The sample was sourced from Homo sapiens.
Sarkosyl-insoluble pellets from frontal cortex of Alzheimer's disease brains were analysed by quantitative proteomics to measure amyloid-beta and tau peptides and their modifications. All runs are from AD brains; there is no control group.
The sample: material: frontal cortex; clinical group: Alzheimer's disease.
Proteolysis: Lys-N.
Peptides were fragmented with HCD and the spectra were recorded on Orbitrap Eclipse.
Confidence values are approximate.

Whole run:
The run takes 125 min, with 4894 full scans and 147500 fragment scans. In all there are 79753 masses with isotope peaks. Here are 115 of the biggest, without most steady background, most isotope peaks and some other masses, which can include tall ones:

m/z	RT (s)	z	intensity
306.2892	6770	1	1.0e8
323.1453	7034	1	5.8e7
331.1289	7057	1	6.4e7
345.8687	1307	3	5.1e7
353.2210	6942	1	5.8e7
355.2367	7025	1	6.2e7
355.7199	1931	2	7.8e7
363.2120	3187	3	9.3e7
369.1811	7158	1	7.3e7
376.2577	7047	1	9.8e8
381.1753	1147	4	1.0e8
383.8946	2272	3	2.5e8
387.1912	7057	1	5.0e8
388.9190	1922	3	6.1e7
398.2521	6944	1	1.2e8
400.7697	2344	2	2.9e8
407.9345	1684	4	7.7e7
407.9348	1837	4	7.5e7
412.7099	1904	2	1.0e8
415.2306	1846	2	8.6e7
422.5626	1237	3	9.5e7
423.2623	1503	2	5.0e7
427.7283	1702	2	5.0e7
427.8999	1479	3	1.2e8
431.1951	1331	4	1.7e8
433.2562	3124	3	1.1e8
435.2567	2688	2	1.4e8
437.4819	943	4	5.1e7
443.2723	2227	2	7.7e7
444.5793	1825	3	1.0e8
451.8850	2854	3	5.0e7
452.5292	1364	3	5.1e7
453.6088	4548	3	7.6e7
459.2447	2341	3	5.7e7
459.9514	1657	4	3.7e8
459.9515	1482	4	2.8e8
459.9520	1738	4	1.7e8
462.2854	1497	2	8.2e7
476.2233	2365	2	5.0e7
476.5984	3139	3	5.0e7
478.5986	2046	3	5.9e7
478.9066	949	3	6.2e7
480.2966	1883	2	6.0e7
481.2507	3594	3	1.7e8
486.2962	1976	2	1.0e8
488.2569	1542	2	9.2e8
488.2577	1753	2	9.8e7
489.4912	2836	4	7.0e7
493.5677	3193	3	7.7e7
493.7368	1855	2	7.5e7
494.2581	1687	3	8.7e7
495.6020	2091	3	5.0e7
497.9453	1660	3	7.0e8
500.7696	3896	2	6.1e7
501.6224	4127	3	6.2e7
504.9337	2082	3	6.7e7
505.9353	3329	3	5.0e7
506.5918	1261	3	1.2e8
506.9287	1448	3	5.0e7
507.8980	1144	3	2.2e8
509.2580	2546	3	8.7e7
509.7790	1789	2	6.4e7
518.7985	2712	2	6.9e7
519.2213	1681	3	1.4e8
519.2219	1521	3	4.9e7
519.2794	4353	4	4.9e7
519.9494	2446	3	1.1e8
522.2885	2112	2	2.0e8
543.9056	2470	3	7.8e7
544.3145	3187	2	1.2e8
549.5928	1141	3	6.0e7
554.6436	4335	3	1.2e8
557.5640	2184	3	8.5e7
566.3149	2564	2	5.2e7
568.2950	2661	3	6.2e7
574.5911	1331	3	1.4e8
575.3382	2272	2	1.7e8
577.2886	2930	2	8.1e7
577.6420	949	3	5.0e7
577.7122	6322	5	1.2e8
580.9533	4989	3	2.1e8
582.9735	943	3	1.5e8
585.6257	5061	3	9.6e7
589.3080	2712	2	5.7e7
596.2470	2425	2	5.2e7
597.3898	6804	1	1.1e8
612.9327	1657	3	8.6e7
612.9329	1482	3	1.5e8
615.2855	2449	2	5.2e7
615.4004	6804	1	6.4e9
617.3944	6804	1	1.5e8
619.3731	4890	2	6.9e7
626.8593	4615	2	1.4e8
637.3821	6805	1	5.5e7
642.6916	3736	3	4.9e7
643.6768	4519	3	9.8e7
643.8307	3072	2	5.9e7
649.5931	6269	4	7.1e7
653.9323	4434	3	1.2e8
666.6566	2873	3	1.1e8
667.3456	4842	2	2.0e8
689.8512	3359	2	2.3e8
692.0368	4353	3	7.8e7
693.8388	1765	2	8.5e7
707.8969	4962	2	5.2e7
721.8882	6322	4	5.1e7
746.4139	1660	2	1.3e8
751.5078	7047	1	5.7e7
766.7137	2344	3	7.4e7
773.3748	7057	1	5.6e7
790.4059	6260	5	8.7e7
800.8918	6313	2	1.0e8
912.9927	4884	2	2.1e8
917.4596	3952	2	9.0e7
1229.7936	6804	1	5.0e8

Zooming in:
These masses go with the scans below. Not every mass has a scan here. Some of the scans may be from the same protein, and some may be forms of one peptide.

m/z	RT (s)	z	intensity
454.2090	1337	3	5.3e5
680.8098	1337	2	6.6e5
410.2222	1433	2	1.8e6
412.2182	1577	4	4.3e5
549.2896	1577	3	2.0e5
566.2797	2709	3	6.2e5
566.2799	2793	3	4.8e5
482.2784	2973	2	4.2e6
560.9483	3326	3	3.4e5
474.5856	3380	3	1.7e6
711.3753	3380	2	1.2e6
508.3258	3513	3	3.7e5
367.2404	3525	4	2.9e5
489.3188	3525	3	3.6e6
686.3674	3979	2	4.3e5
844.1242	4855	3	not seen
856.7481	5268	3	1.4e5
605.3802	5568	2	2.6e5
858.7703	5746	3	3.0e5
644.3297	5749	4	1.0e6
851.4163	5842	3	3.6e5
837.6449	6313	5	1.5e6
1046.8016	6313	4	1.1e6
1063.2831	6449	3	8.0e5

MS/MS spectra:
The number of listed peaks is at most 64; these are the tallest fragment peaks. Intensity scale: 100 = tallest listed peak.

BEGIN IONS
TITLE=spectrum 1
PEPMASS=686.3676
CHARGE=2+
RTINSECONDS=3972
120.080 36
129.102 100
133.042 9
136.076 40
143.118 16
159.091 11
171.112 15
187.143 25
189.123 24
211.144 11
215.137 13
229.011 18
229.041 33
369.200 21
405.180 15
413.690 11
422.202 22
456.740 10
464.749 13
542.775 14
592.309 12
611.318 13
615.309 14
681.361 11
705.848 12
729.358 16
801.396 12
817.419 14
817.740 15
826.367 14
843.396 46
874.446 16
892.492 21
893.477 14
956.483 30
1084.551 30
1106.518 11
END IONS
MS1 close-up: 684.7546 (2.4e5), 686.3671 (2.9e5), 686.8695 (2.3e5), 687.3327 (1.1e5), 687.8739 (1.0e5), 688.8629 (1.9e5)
Best match: KM(+15.99)EPLNNLQVAV (prob. 99%)
Source protein: AP-2 complex subunit beta (AP2B1, P63010) (or a close relative)
Peak annotations: 171.11 (y2-H2O) | 189.12 (y2) | 405.18 (b3) | 413.69 (b7-NH3++) | 422.20 (b7++) | 542.78 (b9++) | 592.31 (b10++) | 615.31 (b5) | 729.36 (b6) | 826.37 (b7-NH3) | 843.40 (b7) | 892.49 (b8-CH4SO) | 956.48 (b8) | 1084.55 (b9)

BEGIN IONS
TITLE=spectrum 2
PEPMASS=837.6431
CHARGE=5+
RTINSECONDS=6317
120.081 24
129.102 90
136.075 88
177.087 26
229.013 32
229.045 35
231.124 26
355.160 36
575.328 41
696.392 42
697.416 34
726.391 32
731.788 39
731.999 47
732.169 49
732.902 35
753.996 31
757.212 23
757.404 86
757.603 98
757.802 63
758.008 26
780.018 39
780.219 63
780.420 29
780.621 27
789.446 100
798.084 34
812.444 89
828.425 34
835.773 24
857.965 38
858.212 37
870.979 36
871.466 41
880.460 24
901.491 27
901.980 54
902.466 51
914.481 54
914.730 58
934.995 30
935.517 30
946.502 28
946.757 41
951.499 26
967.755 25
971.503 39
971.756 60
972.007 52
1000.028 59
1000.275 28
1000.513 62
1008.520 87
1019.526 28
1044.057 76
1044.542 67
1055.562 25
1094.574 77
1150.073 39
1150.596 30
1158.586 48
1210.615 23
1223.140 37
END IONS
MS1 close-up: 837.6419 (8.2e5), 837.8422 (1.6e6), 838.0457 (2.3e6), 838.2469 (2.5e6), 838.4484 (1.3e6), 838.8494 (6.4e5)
Best match: KLIENVDPEKAVQLYQQTANVFENEERLRQAVELLG (prob. 90%)
Source protein: Gamma-soluble NSF attachment protein (NAPG, Q99747)
Peak annotations: 120.08 (immonium F) | 136.08 (immonium Y) | 697.42 (b6) | 732.90 (b13++) | 789.45 (b14++) | 812.44 (b7) | 828.43 (y14++) | 870.98 (b15++) | 901.98 (y15++) | 935.00 (b16++) | 951.50 (y16++) | 1000.03 (y17-NH3++) | 1008.52 (y17++) | 1044.06 (y18++) | 1094.57 (y19++) | 1150.07 (y20-NH3++) | 1158.59 (y20++)

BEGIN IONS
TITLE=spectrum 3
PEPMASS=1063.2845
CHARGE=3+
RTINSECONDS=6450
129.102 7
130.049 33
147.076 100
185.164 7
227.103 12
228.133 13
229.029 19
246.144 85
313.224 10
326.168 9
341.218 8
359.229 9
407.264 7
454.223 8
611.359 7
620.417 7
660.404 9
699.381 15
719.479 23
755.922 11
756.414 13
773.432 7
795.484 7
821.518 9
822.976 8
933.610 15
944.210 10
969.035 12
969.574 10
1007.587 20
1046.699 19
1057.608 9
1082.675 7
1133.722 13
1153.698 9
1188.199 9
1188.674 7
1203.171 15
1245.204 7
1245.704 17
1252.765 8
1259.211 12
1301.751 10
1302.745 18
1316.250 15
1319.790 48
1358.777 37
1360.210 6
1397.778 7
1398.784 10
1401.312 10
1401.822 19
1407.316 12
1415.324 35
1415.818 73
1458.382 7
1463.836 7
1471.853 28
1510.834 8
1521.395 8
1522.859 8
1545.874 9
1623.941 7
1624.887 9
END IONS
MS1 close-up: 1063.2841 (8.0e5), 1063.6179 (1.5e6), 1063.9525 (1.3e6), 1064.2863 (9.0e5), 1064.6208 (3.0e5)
Best match: KLAPPLVTLLSGEPEVQYVALRNINLIVQ (prob. 99%)
Source protein: AP-2 complex subunit beta (AP2B1, P63010)
Peak annotations: 130.05 (y1-NH3) | 147.08 (y1) | 227.10 (internal-EP) | 228.13 (y2-H2O) | 246.14 (y2) | 313.22 (b3) | 326.17 (internal-PEV) | 341.22 (y3-H2O) | 359.23 (y3) | 407.26 (internal-PPLV) | 620.42 (b6) | 660.40 (b13++) | 719.48 (b7) | 822.98 (b16++) | 933.61 (b9) | 969.57 (y8) | 1046.70 (b10) | 1057.61 (precursor-NH3+++) | 1082.68 (y9) | 1133.72 (b11) | 1153.70 (y10) | 1188.20 (b22++) | 1245.20 (b23++) | 1245.70 (b23++ iso1) | 1252.77 (y11) | 1301.75 (b24++) | 1302.75 (b13-NH3) | 1319.79 (b13) | 1358.78 (b25++) | 1398.78 (y12-NH3) | 1415.32 (b26++) | 1415.82 (y12) | 1471.85 (b27++) | 1521.40 (b28++) | 1545.87 (b15)

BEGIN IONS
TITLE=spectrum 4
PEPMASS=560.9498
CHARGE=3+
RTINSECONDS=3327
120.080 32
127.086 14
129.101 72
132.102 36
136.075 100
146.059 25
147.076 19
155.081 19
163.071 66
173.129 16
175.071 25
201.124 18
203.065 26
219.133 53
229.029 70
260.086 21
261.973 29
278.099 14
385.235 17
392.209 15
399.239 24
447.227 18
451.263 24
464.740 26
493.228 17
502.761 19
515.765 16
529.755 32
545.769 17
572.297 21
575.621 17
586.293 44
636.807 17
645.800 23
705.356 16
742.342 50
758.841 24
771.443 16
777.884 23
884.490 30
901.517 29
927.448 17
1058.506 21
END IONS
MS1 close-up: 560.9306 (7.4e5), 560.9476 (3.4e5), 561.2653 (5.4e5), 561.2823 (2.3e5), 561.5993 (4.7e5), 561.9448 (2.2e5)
Best match: KRNVEGQDMLYQSL (prob. 90%)
Source protein: AP-2 complex subunit beta (AP2B1, P63010) (or a close relative)
Peak annotations: 132.10 (y1) | 136.08 (immonium Y) | 201.12 (y2-H2O) | 219.13 (y2) | 399.24 (b3) | 493.23 (y4-NH3) | 529.76 (b9++) | 586.29 (b10++) | 927.45 (b8) | 1058.51 (b9)

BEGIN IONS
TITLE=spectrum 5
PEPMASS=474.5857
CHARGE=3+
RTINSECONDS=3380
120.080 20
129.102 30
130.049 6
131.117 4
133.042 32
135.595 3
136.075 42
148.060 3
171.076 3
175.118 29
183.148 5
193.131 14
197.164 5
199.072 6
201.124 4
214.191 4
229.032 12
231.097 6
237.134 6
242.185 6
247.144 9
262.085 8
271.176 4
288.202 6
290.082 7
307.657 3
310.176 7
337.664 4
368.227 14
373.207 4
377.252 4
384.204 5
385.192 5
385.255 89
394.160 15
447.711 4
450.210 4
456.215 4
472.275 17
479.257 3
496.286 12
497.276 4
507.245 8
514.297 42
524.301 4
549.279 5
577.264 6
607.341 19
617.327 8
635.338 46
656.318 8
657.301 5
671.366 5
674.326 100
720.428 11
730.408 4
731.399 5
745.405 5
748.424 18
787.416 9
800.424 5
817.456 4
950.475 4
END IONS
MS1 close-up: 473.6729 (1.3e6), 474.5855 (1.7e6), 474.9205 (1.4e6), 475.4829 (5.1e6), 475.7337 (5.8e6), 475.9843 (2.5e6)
Best match: KITEYLC(+57.02)EPLR (prob. 99%)
Source protein: AP-2 complex subunit beta (AP2B1, P63010) (or a close relative)
Peak annotations: 133.04 (immonium C(cam)) | 136.08 (immonium Y) | 175.12 (y1) | 193.13 (y3++) | 214.19 (a2) | 231.10 (internal-TE) | 242.19 (b2) | 262.09 (internal-C(+57.02)E-CO) | 271.18 (y2-NH3) | 288.20 (y2) | 290.08 (internal-C(+57.02)E) | 337.66 (y5++) | 368.23 (y3-NH3) | 385.26 (y3) | 394.16 (internal-TEY) | 472.28 (b4) | 496.29 (y4-H2O) | 507.25 (internal-ITEY) | 514.30 (y4) | 607.34 (a5) | 617.33 (b5-H2O) | 635.34 (b5) | 656.32 (y5-H2O) | 657.30 (y5-NH3) | 674.33 (y5) | 720.43 (a6) | 730.41 (b6-H2O) | 731.40 (b6-NH3) | 748.42 (b6) | 787.42 (y6) | 950.48 (y7)

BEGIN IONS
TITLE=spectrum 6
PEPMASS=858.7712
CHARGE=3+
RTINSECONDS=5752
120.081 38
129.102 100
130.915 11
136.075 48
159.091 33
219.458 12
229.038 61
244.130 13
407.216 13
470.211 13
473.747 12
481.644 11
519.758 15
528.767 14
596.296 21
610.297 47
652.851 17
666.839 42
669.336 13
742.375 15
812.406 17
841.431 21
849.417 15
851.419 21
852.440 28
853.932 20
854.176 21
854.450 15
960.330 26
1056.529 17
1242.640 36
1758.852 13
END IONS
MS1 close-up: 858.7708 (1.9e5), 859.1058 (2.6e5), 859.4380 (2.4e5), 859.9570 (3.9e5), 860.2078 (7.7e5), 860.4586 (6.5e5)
Best match: KC(+57.02)RAPEVSQYIYQVYDSILKN (prob. 90%)
Source protein: AP-2 complex subunit beta (AP2B1, P63010)
Peak annotations: 136.08 (immonium Y) | 244.13 (y2-NH3) | 519.76 (b9-H2O++) | 528.77 (b9++) | 596.30 (b5-NH3) | 610.30 (b10++) | 666.84 (b11++) | 742.38 (b6) | 812.41 (b13++) | 841.43 (b7) | 852.44 (y7) | 1056.53 (b9) | 1242.64 (y10)

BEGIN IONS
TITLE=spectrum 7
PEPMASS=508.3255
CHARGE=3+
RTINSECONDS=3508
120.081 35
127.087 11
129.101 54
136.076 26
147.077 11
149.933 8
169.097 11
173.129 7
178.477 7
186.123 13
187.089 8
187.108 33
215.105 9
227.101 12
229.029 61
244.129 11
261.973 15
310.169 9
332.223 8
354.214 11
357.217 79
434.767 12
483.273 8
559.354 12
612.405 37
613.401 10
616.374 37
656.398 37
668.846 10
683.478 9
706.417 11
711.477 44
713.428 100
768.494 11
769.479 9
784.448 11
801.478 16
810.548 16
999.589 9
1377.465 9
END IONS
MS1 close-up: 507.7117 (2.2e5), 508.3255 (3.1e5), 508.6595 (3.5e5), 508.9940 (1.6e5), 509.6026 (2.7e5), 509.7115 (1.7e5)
Best match: KLGLSLVVPGGGIKK(+57.02) (prob. 40%) / something else (prob. 60%)
Source protein: Gamma-soluble NSF attachment protein (NAPG, Q99747), if the peptide is right
Peak annotations: 186.12 (y1-H2O) | 187.11 (y1-NH3) | 357.22 (y7++) | 559.35 (y5) | 612.41 (b6) | 616.37 (y6) | 683.48 (a7) | 711.48 (b7) | 713.43 (y7) | 810.55 (b8)

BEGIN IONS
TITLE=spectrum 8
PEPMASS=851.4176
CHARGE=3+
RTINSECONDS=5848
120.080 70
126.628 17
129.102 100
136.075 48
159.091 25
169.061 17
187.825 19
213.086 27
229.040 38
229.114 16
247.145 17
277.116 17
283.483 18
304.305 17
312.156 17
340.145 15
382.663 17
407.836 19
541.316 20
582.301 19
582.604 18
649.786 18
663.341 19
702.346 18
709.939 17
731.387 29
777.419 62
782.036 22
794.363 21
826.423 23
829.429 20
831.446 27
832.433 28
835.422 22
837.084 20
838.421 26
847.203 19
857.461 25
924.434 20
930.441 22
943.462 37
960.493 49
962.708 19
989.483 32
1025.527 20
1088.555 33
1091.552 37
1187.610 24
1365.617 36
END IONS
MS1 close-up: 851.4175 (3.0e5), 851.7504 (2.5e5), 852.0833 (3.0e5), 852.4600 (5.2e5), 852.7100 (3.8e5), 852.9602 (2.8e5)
Best match: KDVSSLFPDVVNC(+57.02)MQTDNLELK (prob. 90%)
Source protein: AP-2 complex subunit beta (AP2B1, P63010)
Peak annotations: 120.08 (immonium F) | 129.10 (y1-H2O) | 312.16 (internal-PDV) | 731.39 (y6) | 777.42 (b7) | 832.43 (y7) | 943.46 (y8-NH3) | 960.49 (y8) | 989.48 (b9) | 1088.56 (b10) | 1091.55 (y9) | 1187.61 (b11) | 1365.62 (y11)

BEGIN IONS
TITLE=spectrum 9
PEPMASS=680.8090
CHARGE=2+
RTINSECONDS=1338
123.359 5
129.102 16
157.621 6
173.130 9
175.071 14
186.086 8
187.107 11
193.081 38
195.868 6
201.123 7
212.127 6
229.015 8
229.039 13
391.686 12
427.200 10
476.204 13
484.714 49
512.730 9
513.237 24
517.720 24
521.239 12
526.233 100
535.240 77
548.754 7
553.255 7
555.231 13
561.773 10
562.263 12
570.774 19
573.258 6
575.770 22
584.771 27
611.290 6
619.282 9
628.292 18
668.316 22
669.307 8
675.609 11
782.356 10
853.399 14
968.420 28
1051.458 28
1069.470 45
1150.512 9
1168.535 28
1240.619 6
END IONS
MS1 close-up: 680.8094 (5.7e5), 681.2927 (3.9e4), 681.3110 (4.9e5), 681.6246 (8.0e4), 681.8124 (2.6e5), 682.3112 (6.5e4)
Best match: KEC(+57.02)HLNADTVSS (prob. 99%)
Source protein: AP-2 complex subunit beta (AP2B1, P63010)
Peak annotations: 173.13 (internal-TV-CO) | 175.07 (y2-H2O) | 186.09 (internal-NA) | 187.11 (internal-VS) | 193.08 (y2) | 201.12 (internal-TV) | 391.69 (b6++) | 427.20 (b7++) | 476.20 (b8-NH3++) | 484.71 (b8++) | 526.23 (b9-H2O++) | 535.24 (b9++) | 555.23 (b4) | 575.77 (b10-H2O++) | 584.77 (b10++) | 619.28 (b11-H2O++) | 628.29 (b11++) | 668.32 (b5) | 782.36 (b6) | 853.40 (b7) | 968.42 (b8) | 1051.46 (b9-H2O) | 1069.47 (b9) | 1150.51 (b10-H2O) | 1168.54 (b10)

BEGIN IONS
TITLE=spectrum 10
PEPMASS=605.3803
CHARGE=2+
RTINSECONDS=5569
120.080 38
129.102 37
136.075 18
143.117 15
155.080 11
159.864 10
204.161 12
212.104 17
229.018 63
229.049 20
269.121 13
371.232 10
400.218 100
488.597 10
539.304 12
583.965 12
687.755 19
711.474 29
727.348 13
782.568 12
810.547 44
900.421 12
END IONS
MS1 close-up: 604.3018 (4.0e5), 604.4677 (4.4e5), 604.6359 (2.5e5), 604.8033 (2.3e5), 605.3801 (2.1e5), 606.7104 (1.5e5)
Best match: KLGLSLVVPGGGI (prob. 60%) / something else (prob. 40%)
Source protein: Gamma-soluble NSF attachment protein (NAPG, Q99747), if the peptide is right
Peak annotations: 212.10 (internal-PGG) | 400.22 (y5) | 711.47 (b7) | 810.55 (b8)

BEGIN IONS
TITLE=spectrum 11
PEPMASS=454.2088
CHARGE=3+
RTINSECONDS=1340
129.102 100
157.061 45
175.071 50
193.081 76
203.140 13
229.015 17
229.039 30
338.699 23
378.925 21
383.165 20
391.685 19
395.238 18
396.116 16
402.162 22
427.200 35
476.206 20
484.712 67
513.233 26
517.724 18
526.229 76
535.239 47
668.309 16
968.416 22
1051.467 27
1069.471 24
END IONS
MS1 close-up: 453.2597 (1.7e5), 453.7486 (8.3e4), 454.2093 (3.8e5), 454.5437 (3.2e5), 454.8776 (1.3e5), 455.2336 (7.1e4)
Same neutral mass as scan 9, at another charge and at about the same time. Recurring here: that scan's b5, b6++, b7++, b8, b8++, b9, b9++ and y2.
Best match: KEC(+57.02)HLNADTVSS (prob. 99%)
Source protein: AP-2 complex subunit beta (AP2B1, P63010)
Peak annotations: 175.07 (y2-H2O) | 193.08 (y2) | 383.17 (b6-NH3++) | 391.69 (b6++) | 402.16 (internal-NADT) | 427.20 (b7++) | 476.21 (b8-NH3++) | 484.71 (b8++) | 526.23 (b9-H2O++) | 535.24 (b9++) | 668.31 (b5) | 968.42 (b8) | 1051.47 (b9-H2O) | 1069.47 (b9)

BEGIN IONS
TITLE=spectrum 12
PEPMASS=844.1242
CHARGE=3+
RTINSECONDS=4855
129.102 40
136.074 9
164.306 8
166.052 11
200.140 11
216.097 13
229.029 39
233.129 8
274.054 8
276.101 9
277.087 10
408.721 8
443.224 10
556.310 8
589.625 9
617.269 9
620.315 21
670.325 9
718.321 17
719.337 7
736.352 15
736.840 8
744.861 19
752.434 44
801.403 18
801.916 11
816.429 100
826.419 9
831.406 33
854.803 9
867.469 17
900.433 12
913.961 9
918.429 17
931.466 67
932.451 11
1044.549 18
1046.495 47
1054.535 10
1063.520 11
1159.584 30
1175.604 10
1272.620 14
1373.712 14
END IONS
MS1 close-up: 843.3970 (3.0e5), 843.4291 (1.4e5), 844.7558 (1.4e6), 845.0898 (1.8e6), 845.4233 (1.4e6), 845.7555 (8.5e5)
Best match: no reliable match

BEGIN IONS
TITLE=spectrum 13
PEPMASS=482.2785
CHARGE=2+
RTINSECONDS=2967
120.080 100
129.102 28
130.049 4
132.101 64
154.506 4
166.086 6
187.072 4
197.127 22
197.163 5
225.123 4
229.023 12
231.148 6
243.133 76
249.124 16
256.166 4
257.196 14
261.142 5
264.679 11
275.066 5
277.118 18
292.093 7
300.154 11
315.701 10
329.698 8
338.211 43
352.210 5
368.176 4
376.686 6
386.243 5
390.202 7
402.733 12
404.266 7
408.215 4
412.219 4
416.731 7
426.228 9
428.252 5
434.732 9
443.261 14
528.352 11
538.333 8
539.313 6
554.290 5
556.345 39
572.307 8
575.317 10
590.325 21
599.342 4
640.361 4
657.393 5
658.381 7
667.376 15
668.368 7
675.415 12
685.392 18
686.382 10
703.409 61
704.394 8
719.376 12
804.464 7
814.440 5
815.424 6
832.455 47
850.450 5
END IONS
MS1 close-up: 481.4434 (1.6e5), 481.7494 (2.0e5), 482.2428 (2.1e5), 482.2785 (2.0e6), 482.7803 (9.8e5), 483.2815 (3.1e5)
Best match: KKGEIFEL (prob. 99%)
Source protein: AP-2 complex subunit beta (AP2B1, P63010) (or a close relative)
Peak annotations: 120.08 (immonium F) | 132.10 (y1) | 187.07 (internal-GE) | 243.13 (y2-H2O) | 249.12 (internal-FE-CO) | 257.20 (b2) | 261.14 (y2) | 277.12 (internal-FE) | 300.15 (internal-GEI) | 352.21 (b6++) | 390.20 (y3-H2O) | 408.22 (y3) | 416.73 (b7++) | 426.23 (b4-NH3) | 428.25 (internal-KGEI) | 443.26 (b4) | 528.35 (a5) | 538.33 (b5-H2O) | 539.31 (b5-NH3) | 556.35 (b5) | 675.42 (a6) | 685.39 (b6-H2O) | 686.38 (b6-NH3) | 703.41 (b6) | 804.46 (a7) | 814.44 (b7-H2O) | 815.42 (b7-NH3) | 832.46 (b7)

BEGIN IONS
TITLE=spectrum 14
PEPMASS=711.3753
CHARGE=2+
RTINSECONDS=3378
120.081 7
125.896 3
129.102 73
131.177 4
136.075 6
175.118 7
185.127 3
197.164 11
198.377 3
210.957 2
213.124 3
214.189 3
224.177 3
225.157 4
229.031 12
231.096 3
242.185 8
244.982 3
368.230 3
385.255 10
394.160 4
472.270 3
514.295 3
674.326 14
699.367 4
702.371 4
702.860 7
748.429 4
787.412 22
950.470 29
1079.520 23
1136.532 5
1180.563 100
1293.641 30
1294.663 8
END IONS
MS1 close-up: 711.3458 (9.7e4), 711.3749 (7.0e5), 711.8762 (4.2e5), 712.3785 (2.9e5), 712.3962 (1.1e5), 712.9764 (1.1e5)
Same neutral mass as scan 5, in a different charge state and at about the same time. Recurring here: scan 5's b4, b6, y1, y3, y4, y5, y6 and y7.
Best match: KITEYLC(+57.02)EPLR (prob. 99%)
Source protein: AP-2 complex subunit beta (AP2B1, P63010) (or a close relative)
Peak annotations: 136.08 (immonium Y) | 175.12 (y1) | 214.19 (a2) | 224.18 (b2-H2O) | 225.16 (b2-NH3) | 231.10 (internal-TE) | 242.19 (b2) | 368.23 (y3-NH3) | 385.26 (y3) | 394.16 (internal-TEY) | 472.27 (b4) | 514.30 (y4) | 674.33 (y5) | 702.37 (precursor-H2O++) | 702.86 (precursor-NH3++) | 748.43 (b6) | 787.41 (y6) | 950.47 (y7) | 1079.52 (y8) | 1180.56 (y9) | 1293.64 (y10)

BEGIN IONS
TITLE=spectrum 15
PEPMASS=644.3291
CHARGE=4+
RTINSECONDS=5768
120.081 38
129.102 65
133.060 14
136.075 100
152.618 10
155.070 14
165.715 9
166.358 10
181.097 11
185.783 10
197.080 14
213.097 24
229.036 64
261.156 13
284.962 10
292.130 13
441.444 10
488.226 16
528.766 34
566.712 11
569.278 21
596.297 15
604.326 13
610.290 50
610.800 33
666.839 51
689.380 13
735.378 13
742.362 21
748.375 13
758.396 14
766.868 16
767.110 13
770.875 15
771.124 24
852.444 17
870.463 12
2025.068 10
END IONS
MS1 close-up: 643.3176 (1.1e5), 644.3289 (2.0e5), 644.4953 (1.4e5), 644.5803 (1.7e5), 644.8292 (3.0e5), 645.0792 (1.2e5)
The same neutral mass as scan 6, at another charge and at about the same time. The peaks in common include that scan's b6, b9++, b10++, b11++ and y7.
Best match: KC(+57.02)RAPEVSQYIYQVYDSILKN (prob. 90%)
Source protein: AP-2 complex subunit beta (AP2B1, P63010)
Peak annotations: 133.06 (y1) | 136.08 (immonium Y) | 261.16 (y2) | 528.77 (b9++) | 596.30 (b5-NH3) | 610.29 (b10++) | 666.84 (b11++) | 689.38 (y6) | 742.36 (b6) | 748.38 (b12++) | 852.44 (y7)

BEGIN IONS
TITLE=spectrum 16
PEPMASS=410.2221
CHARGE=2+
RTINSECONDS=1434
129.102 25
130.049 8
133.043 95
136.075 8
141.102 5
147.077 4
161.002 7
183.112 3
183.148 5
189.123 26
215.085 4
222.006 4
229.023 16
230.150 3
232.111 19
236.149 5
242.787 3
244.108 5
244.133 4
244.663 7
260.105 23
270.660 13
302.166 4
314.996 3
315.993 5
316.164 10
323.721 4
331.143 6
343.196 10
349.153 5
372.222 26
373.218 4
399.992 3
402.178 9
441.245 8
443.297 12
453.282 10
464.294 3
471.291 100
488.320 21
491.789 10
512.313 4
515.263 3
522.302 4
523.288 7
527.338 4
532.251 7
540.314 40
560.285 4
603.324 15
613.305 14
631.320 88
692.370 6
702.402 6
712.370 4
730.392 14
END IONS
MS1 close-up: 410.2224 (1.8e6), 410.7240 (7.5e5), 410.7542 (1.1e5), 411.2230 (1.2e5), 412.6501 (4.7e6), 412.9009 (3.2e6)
Best match: KTAAVC(+57.02)VA (prob. 99%)
Source protein: AP-2 complex subunit beta (AP2B1, P63010) (or a close relative)
Peak annotations: 133.04 (immonium C(cam)) | 189.12 (y2) | 230.15 (b2) | 236.15 (b5++) | 316.16 (b6++) | 331.14 (y3-H2O) | 343.20 (internal-TAAV) | 349.15 (y3) | 372.22 (b4) | 402.18 (internal-AAVC(+57.02)) | 443.30 (a5) | 453.28 (b5-H2O) | 471.29 (b5) | 603.32 (a6) | 613.31 (b6-H2O) | 631.32 (b6) | 730.39 (b7)

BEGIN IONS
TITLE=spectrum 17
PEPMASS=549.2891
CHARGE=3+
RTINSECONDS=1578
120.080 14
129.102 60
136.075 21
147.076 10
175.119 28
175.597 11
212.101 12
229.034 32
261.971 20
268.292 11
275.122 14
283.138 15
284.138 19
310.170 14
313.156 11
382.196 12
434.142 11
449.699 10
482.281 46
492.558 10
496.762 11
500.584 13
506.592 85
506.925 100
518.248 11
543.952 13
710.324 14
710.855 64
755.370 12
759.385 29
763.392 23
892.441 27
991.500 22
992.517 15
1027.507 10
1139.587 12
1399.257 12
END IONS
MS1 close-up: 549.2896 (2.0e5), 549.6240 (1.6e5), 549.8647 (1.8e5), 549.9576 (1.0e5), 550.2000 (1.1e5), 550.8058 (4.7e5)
Best match: KPPNAFVEGSHGIHR (prob. 99%)
Source protein: AP-2 complex subunit beta (AP2B1, P63010)
Peak annotations: 120.08 (immonium F) | 175.12 (y1) | 283.14 (internal-PNA) | 310.17 (y5++) | 382.20 (y7++) | 482.28 (y4) | 506.59 (y14+++) | 506.93 (y14+++ iso1) | 710.86 (y13++) | 759.39 (y14++) | 763.39 (y7) | 892.44 (y8) | 991.50 (y9) | 1027.51 (b10)

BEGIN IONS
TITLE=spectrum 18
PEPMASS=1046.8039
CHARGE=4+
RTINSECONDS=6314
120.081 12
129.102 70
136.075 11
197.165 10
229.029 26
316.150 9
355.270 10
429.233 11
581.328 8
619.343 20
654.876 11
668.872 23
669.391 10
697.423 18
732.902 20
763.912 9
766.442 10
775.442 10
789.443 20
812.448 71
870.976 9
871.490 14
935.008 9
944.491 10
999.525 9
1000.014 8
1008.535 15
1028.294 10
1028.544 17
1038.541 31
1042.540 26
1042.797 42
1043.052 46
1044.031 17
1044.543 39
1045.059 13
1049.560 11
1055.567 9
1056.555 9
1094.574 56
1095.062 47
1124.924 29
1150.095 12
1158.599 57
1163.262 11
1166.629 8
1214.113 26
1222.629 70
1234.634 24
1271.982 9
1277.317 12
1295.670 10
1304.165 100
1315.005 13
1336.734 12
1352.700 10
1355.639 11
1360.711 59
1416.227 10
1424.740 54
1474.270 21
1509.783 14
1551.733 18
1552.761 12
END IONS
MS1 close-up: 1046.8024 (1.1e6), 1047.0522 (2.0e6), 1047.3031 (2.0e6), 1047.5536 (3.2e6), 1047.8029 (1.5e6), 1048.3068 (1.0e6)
Same neutral mass as scan 2, at another charge and at about the same time. Recurring here: that scan's b7, b13++, b14++, b15++, b16++, y17++, y19++ and y20++.
Best match: KLIENVDPEKAVQLYQQTANVFENEERLRQAVELLG (prob. 90%)
Source protein: Gamma-soluble NSF attachment protein (NAPG, Q99747)
Peak annotations: 120.08 (immonium F) | 136.08 (immonium Y) | 355.27 (b3) | 581.33 (b5-NH3) | 619.34 (b11++) | 668.87 (b12++) | 697.42 (b6) | 732.90 (b13++) | 763.91 (y13++) | 789.44 (b14++) | 812.45 (b7) | 870.98 (b15++) | 935.01 (b16++) | 999.53 (y17-H2O++) | 1000.01 (y17-NH3++) | 1008.54 (y17++) | 1038.54 (b9) | 1042.54 (precursor-NH3++++) | 1042.80 (precursor-NH3++++ iso1) | 1043.05 (precursor-NH3++++ iso2) | 1044.03 (y18++) | 1049.56 (b18++) | 1094.57 (y19++) | 1124.92 (y29+++) | 1150.10 (y20-NH3++) | 1158.60 (y20++) | 1163.26 (y30+++) | 1166.63 (b10) | 1214.11 (y21-NH3++) | 1222.63 (y21++) | 1277.32 (y33+++) | 1304.17 (y22++) | 1315.01 (y34+++) | 1336.73 (b12) | 1352.70 (y35+++) | 1360.71 (y23++) | 1416.23 (y24-NH3++) | 1424.74 (y24++) | 1474.27 (y25++) | 1509.78 (y26++)

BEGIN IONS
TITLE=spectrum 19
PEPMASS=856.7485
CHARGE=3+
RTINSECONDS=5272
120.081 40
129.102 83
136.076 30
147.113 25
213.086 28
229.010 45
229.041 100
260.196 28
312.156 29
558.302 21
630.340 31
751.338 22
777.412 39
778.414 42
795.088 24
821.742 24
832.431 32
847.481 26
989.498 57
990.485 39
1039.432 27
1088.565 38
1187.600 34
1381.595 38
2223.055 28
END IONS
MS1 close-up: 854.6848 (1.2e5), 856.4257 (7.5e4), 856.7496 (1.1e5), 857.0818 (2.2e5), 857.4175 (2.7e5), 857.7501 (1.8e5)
Relative to scan 8, this peptide measures about 15.99 Da heavier. Shared peaks include scan 8's b7, b9, b10 and y7. Moved by the same mass: that scan's y11 to 1381.60.
Best match: KDVSSLFPDVVNC(+57.02)M(+15.99)QTDNLELK (prob. 90%)
Source protein: AP-2 complex subunit beta (AP2B1, P63010)
Peak annotations: 120.08 (immonium F) | 129.10 (y1-H2O) | 147.11 (y1) | 260.20 (y2) | 312.16 (internal-PDV) | 630.34 (b6) | 777.41 (b7) | 832.43 (y7) | 989.50 (b9) | 1088.57 (b10) | 1381.60 (y11)

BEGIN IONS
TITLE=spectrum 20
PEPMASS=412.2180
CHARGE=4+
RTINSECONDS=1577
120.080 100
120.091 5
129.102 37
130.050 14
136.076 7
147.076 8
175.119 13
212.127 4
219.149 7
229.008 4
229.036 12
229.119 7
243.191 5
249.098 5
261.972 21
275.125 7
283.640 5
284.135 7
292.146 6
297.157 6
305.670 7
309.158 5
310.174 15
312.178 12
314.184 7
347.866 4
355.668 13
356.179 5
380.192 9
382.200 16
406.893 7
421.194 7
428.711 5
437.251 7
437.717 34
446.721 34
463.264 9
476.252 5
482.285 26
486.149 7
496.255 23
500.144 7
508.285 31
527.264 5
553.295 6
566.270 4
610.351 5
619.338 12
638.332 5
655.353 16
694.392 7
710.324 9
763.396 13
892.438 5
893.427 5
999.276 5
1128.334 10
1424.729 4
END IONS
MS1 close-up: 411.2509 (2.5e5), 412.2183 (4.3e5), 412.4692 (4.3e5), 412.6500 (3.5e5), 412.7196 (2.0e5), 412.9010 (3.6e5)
The same neutral mass as scan 17, in a different charge state and at about the same time. The peaks in common include scan 17's y1, y4, y5++, y7, y7++ and y8.
Best match: KPPNAFVEGSHGIHR (prob. 99%)
Source protein: AP-2 complex subunit beta (AP2B1, P63010)
Peak annotations: 120.08 (immonium F) | 175.12 (y1) | 229.12 (internal-VE) | 310.17 (y5++) | 312.18 (y2) | 380.19 (y10+++) | 382.20 (y7++) | 437.25 (b4) | 437.72 (y8-H2O++) | 446.72 (y8++) | 482.29 (y4) | 496.26 (y9++) | 508.29 (b5) | 619.34 (y5) | 638.33 (b6-NH3) | 655.35 (b6) | 763.40 (y7) | 892.44 (y8)

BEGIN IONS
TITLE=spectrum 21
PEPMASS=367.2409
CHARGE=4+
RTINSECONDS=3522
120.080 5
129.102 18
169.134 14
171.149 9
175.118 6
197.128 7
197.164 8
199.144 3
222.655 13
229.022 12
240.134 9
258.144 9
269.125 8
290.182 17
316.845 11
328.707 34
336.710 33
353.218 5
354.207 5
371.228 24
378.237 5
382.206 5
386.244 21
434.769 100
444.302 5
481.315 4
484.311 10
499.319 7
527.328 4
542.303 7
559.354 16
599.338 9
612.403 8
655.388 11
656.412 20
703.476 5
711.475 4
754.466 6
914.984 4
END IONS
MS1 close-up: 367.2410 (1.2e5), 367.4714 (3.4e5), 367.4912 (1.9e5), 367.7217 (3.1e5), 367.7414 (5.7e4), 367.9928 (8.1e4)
Best match: KLGLSLVVPGGGIKK (prob. 90%)
Source protein: Gamma-soluble NSF attachment protein (NAPG, Q99747)
Peak annotations: 129.10 (y1-H2O) | 240.13 (internal-GLS-H2O) | 258.14 (internal-GLS) | 269.13 (internal-PGGG) | 328.71 (y7++) | 353.22 (internal-VVPG) | 371.23 (internal-LGLS) | 378.24 (y8++) | 382.21 (internal-PGGGI) | 481.32 (b5-H2O) | 484.31 (y10++) | 499.32 (b5) | 559.35 (y6) | 612.40 (b6) | 656.41 (y7) | 711.48 (b7)

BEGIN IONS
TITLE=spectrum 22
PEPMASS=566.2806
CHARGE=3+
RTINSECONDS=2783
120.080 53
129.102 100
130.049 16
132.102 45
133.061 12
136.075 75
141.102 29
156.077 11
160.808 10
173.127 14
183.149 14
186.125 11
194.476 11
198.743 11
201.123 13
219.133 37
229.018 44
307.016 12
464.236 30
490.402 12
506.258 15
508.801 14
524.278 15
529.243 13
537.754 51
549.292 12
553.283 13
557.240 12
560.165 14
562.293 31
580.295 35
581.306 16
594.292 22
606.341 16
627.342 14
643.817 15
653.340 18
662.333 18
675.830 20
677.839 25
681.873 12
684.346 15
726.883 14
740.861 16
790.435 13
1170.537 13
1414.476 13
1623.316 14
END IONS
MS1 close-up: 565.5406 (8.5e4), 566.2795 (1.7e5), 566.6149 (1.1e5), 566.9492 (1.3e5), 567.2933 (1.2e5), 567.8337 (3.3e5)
Against scan 4, the neutral mass is about 15.99 Da heavier. Shared peaks include scan 4's y1 and y2. Moved by the same mass, divided by the ion's charge: scan 4's b9++ to 537.75, b10++ to 594.29.
Best match: KRNVEGQDM(+15.99)LYQSL (prob. 90%)
Source protein: AP-2 complex subunit beta (AP2B1, P63010) (or a close relative)
Peak annotations: 132.10 (y1) | 136.08 (immonium Y) | 201.12 (y2-H2O) | 219.13 (y2) | 464.24 (b8++) | 529.24 (b9-NH3++) | 537.75 (b9++) | 594.29 (b10++) | 675.83 (b11++)

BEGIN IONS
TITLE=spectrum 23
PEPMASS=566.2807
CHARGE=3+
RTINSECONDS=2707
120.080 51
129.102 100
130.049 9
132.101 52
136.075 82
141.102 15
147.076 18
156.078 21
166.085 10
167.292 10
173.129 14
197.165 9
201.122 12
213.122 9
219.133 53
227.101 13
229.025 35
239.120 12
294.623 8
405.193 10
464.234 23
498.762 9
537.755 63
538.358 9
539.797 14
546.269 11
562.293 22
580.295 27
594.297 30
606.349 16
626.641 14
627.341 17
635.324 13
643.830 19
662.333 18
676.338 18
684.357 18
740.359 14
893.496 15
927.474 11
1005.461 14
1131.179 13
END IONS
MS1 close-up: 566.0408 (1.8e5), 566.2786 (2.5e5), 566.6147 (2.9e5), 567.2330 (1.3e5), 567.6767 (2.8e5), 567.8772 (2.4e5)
Same precursor as scan 22. Shared peaks include that scan's b8++, b9++, b10++, y1 and y2.
Best match: KRNVEGQDM(+15.99)LYQSL (prob. 90%)
Source protein: AP-2 complex subunit beta (AP2B1, P63010) (or a close relative)
Peak annotations: 132.10 (y1) | 136.08 (immonium Y) | 201.12 (y2-H2O) | 219.13 (y2) | 464.23 (b8++) | 537.76 (b9++) | 594.30 (b10++) | 927.47 (b8)

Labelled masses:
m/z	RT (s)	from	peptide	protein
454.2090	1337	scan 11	KEC(+57.02)HLNADTVSS	AP2B1
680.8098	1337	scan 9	KEC(+57.02)HLNADTVSS	AP2B1
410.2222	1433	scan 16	KTAAVC(+57.02)VA	AP2B1 (or a close relative)
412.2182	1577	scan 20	KPPNAFVEGSHGIHR	AP2B1
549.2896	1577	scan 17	KPPNAFVEGSHGIHR	AP2B1
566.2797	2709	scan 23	KRNVEGQDM(+15.99)LYQSL	AP2B1 (or a close relative)
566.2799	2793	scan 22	KRNVEGQDM(+15.99)LYQSL	AP2B1 (or a close relative)
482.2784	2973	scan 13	KKGEIFEL	AP2B1 (or a close relative)
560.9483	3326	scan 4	KRNVEGQDMLYQSL	AP2B1 (or a close relative)
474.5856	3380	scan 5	KITEYLC(+57.02)EPLR	AP2B1 (or a close relative)
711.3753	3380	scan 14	KITEYLC(+57.02)EPLR	AP2B1 (or a close relative)
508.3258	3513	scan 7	KLGLSLVVPGGGIKK(+57.02) (only a guess)	NAPG, if the peptide is right
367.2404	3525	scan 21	KLGLSLVVPGGGIKK	NAPG
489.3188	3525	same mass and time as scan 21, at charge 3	KLGLSLVVPGGGIKK	NAPG
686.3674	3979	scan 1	KM(+15.99)EPLNNLQVAV	AP2B1 (or a close relative)
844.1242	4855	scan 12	not assigned	-
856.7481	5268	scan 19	KDVSSLFPDVVNC(+57.02)M(+15.99)QTDNLELK	AP2B1
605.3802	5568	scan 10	KLGLSLVVPGGGI (uncertain)	NAPG, if the peptide is right
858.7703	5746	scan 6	KC(+57.02)RAPEVSQYIYQVYDSILKN	AP2B1
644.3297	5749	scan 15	KC(+57.02)RAPEVSQYIYQVYDSILKN	AP2B1
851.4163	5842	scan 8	KDVSSLFPDVVNC(+57.02)MQTDNLELK	AP2B1
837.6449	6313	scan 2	KLIENVDPEKAVQLYQQTANVFENEERLRQAVELLG	NAPG
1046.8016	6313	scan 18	KLIENVDPEKAVQLYQQTANVFENEERLRQAVELLG	NAPG
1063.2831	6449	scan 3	KLAPPLVTLLSGEPEVQYVALRNINLIVQ	AP2B1

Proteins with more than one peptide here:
- Scans 1, 3, 4, 5, 6, 8, 9, 11, 13, 14, 15, 16, 17, 19, 20, 22 and 23: 10 peptides of AP-2 complex subunit beta (AP2B1, P63010). These scans cover residues 11-18, 45-66, 117-127, 139-146, 283-311, 576-590, 796-807, 855-866, 878-891 and 917-937 of its 937 residues. 5 of the peptides could also come from a close relative.
- Scans 2, 18 and 21: 2 peptides of Gamma-soluble NSF attachment protein (NAPG, Q99747). These scans cover residues 123-158 and 268-282 of its 312 residues. Scans 7 and 10 may belong here too.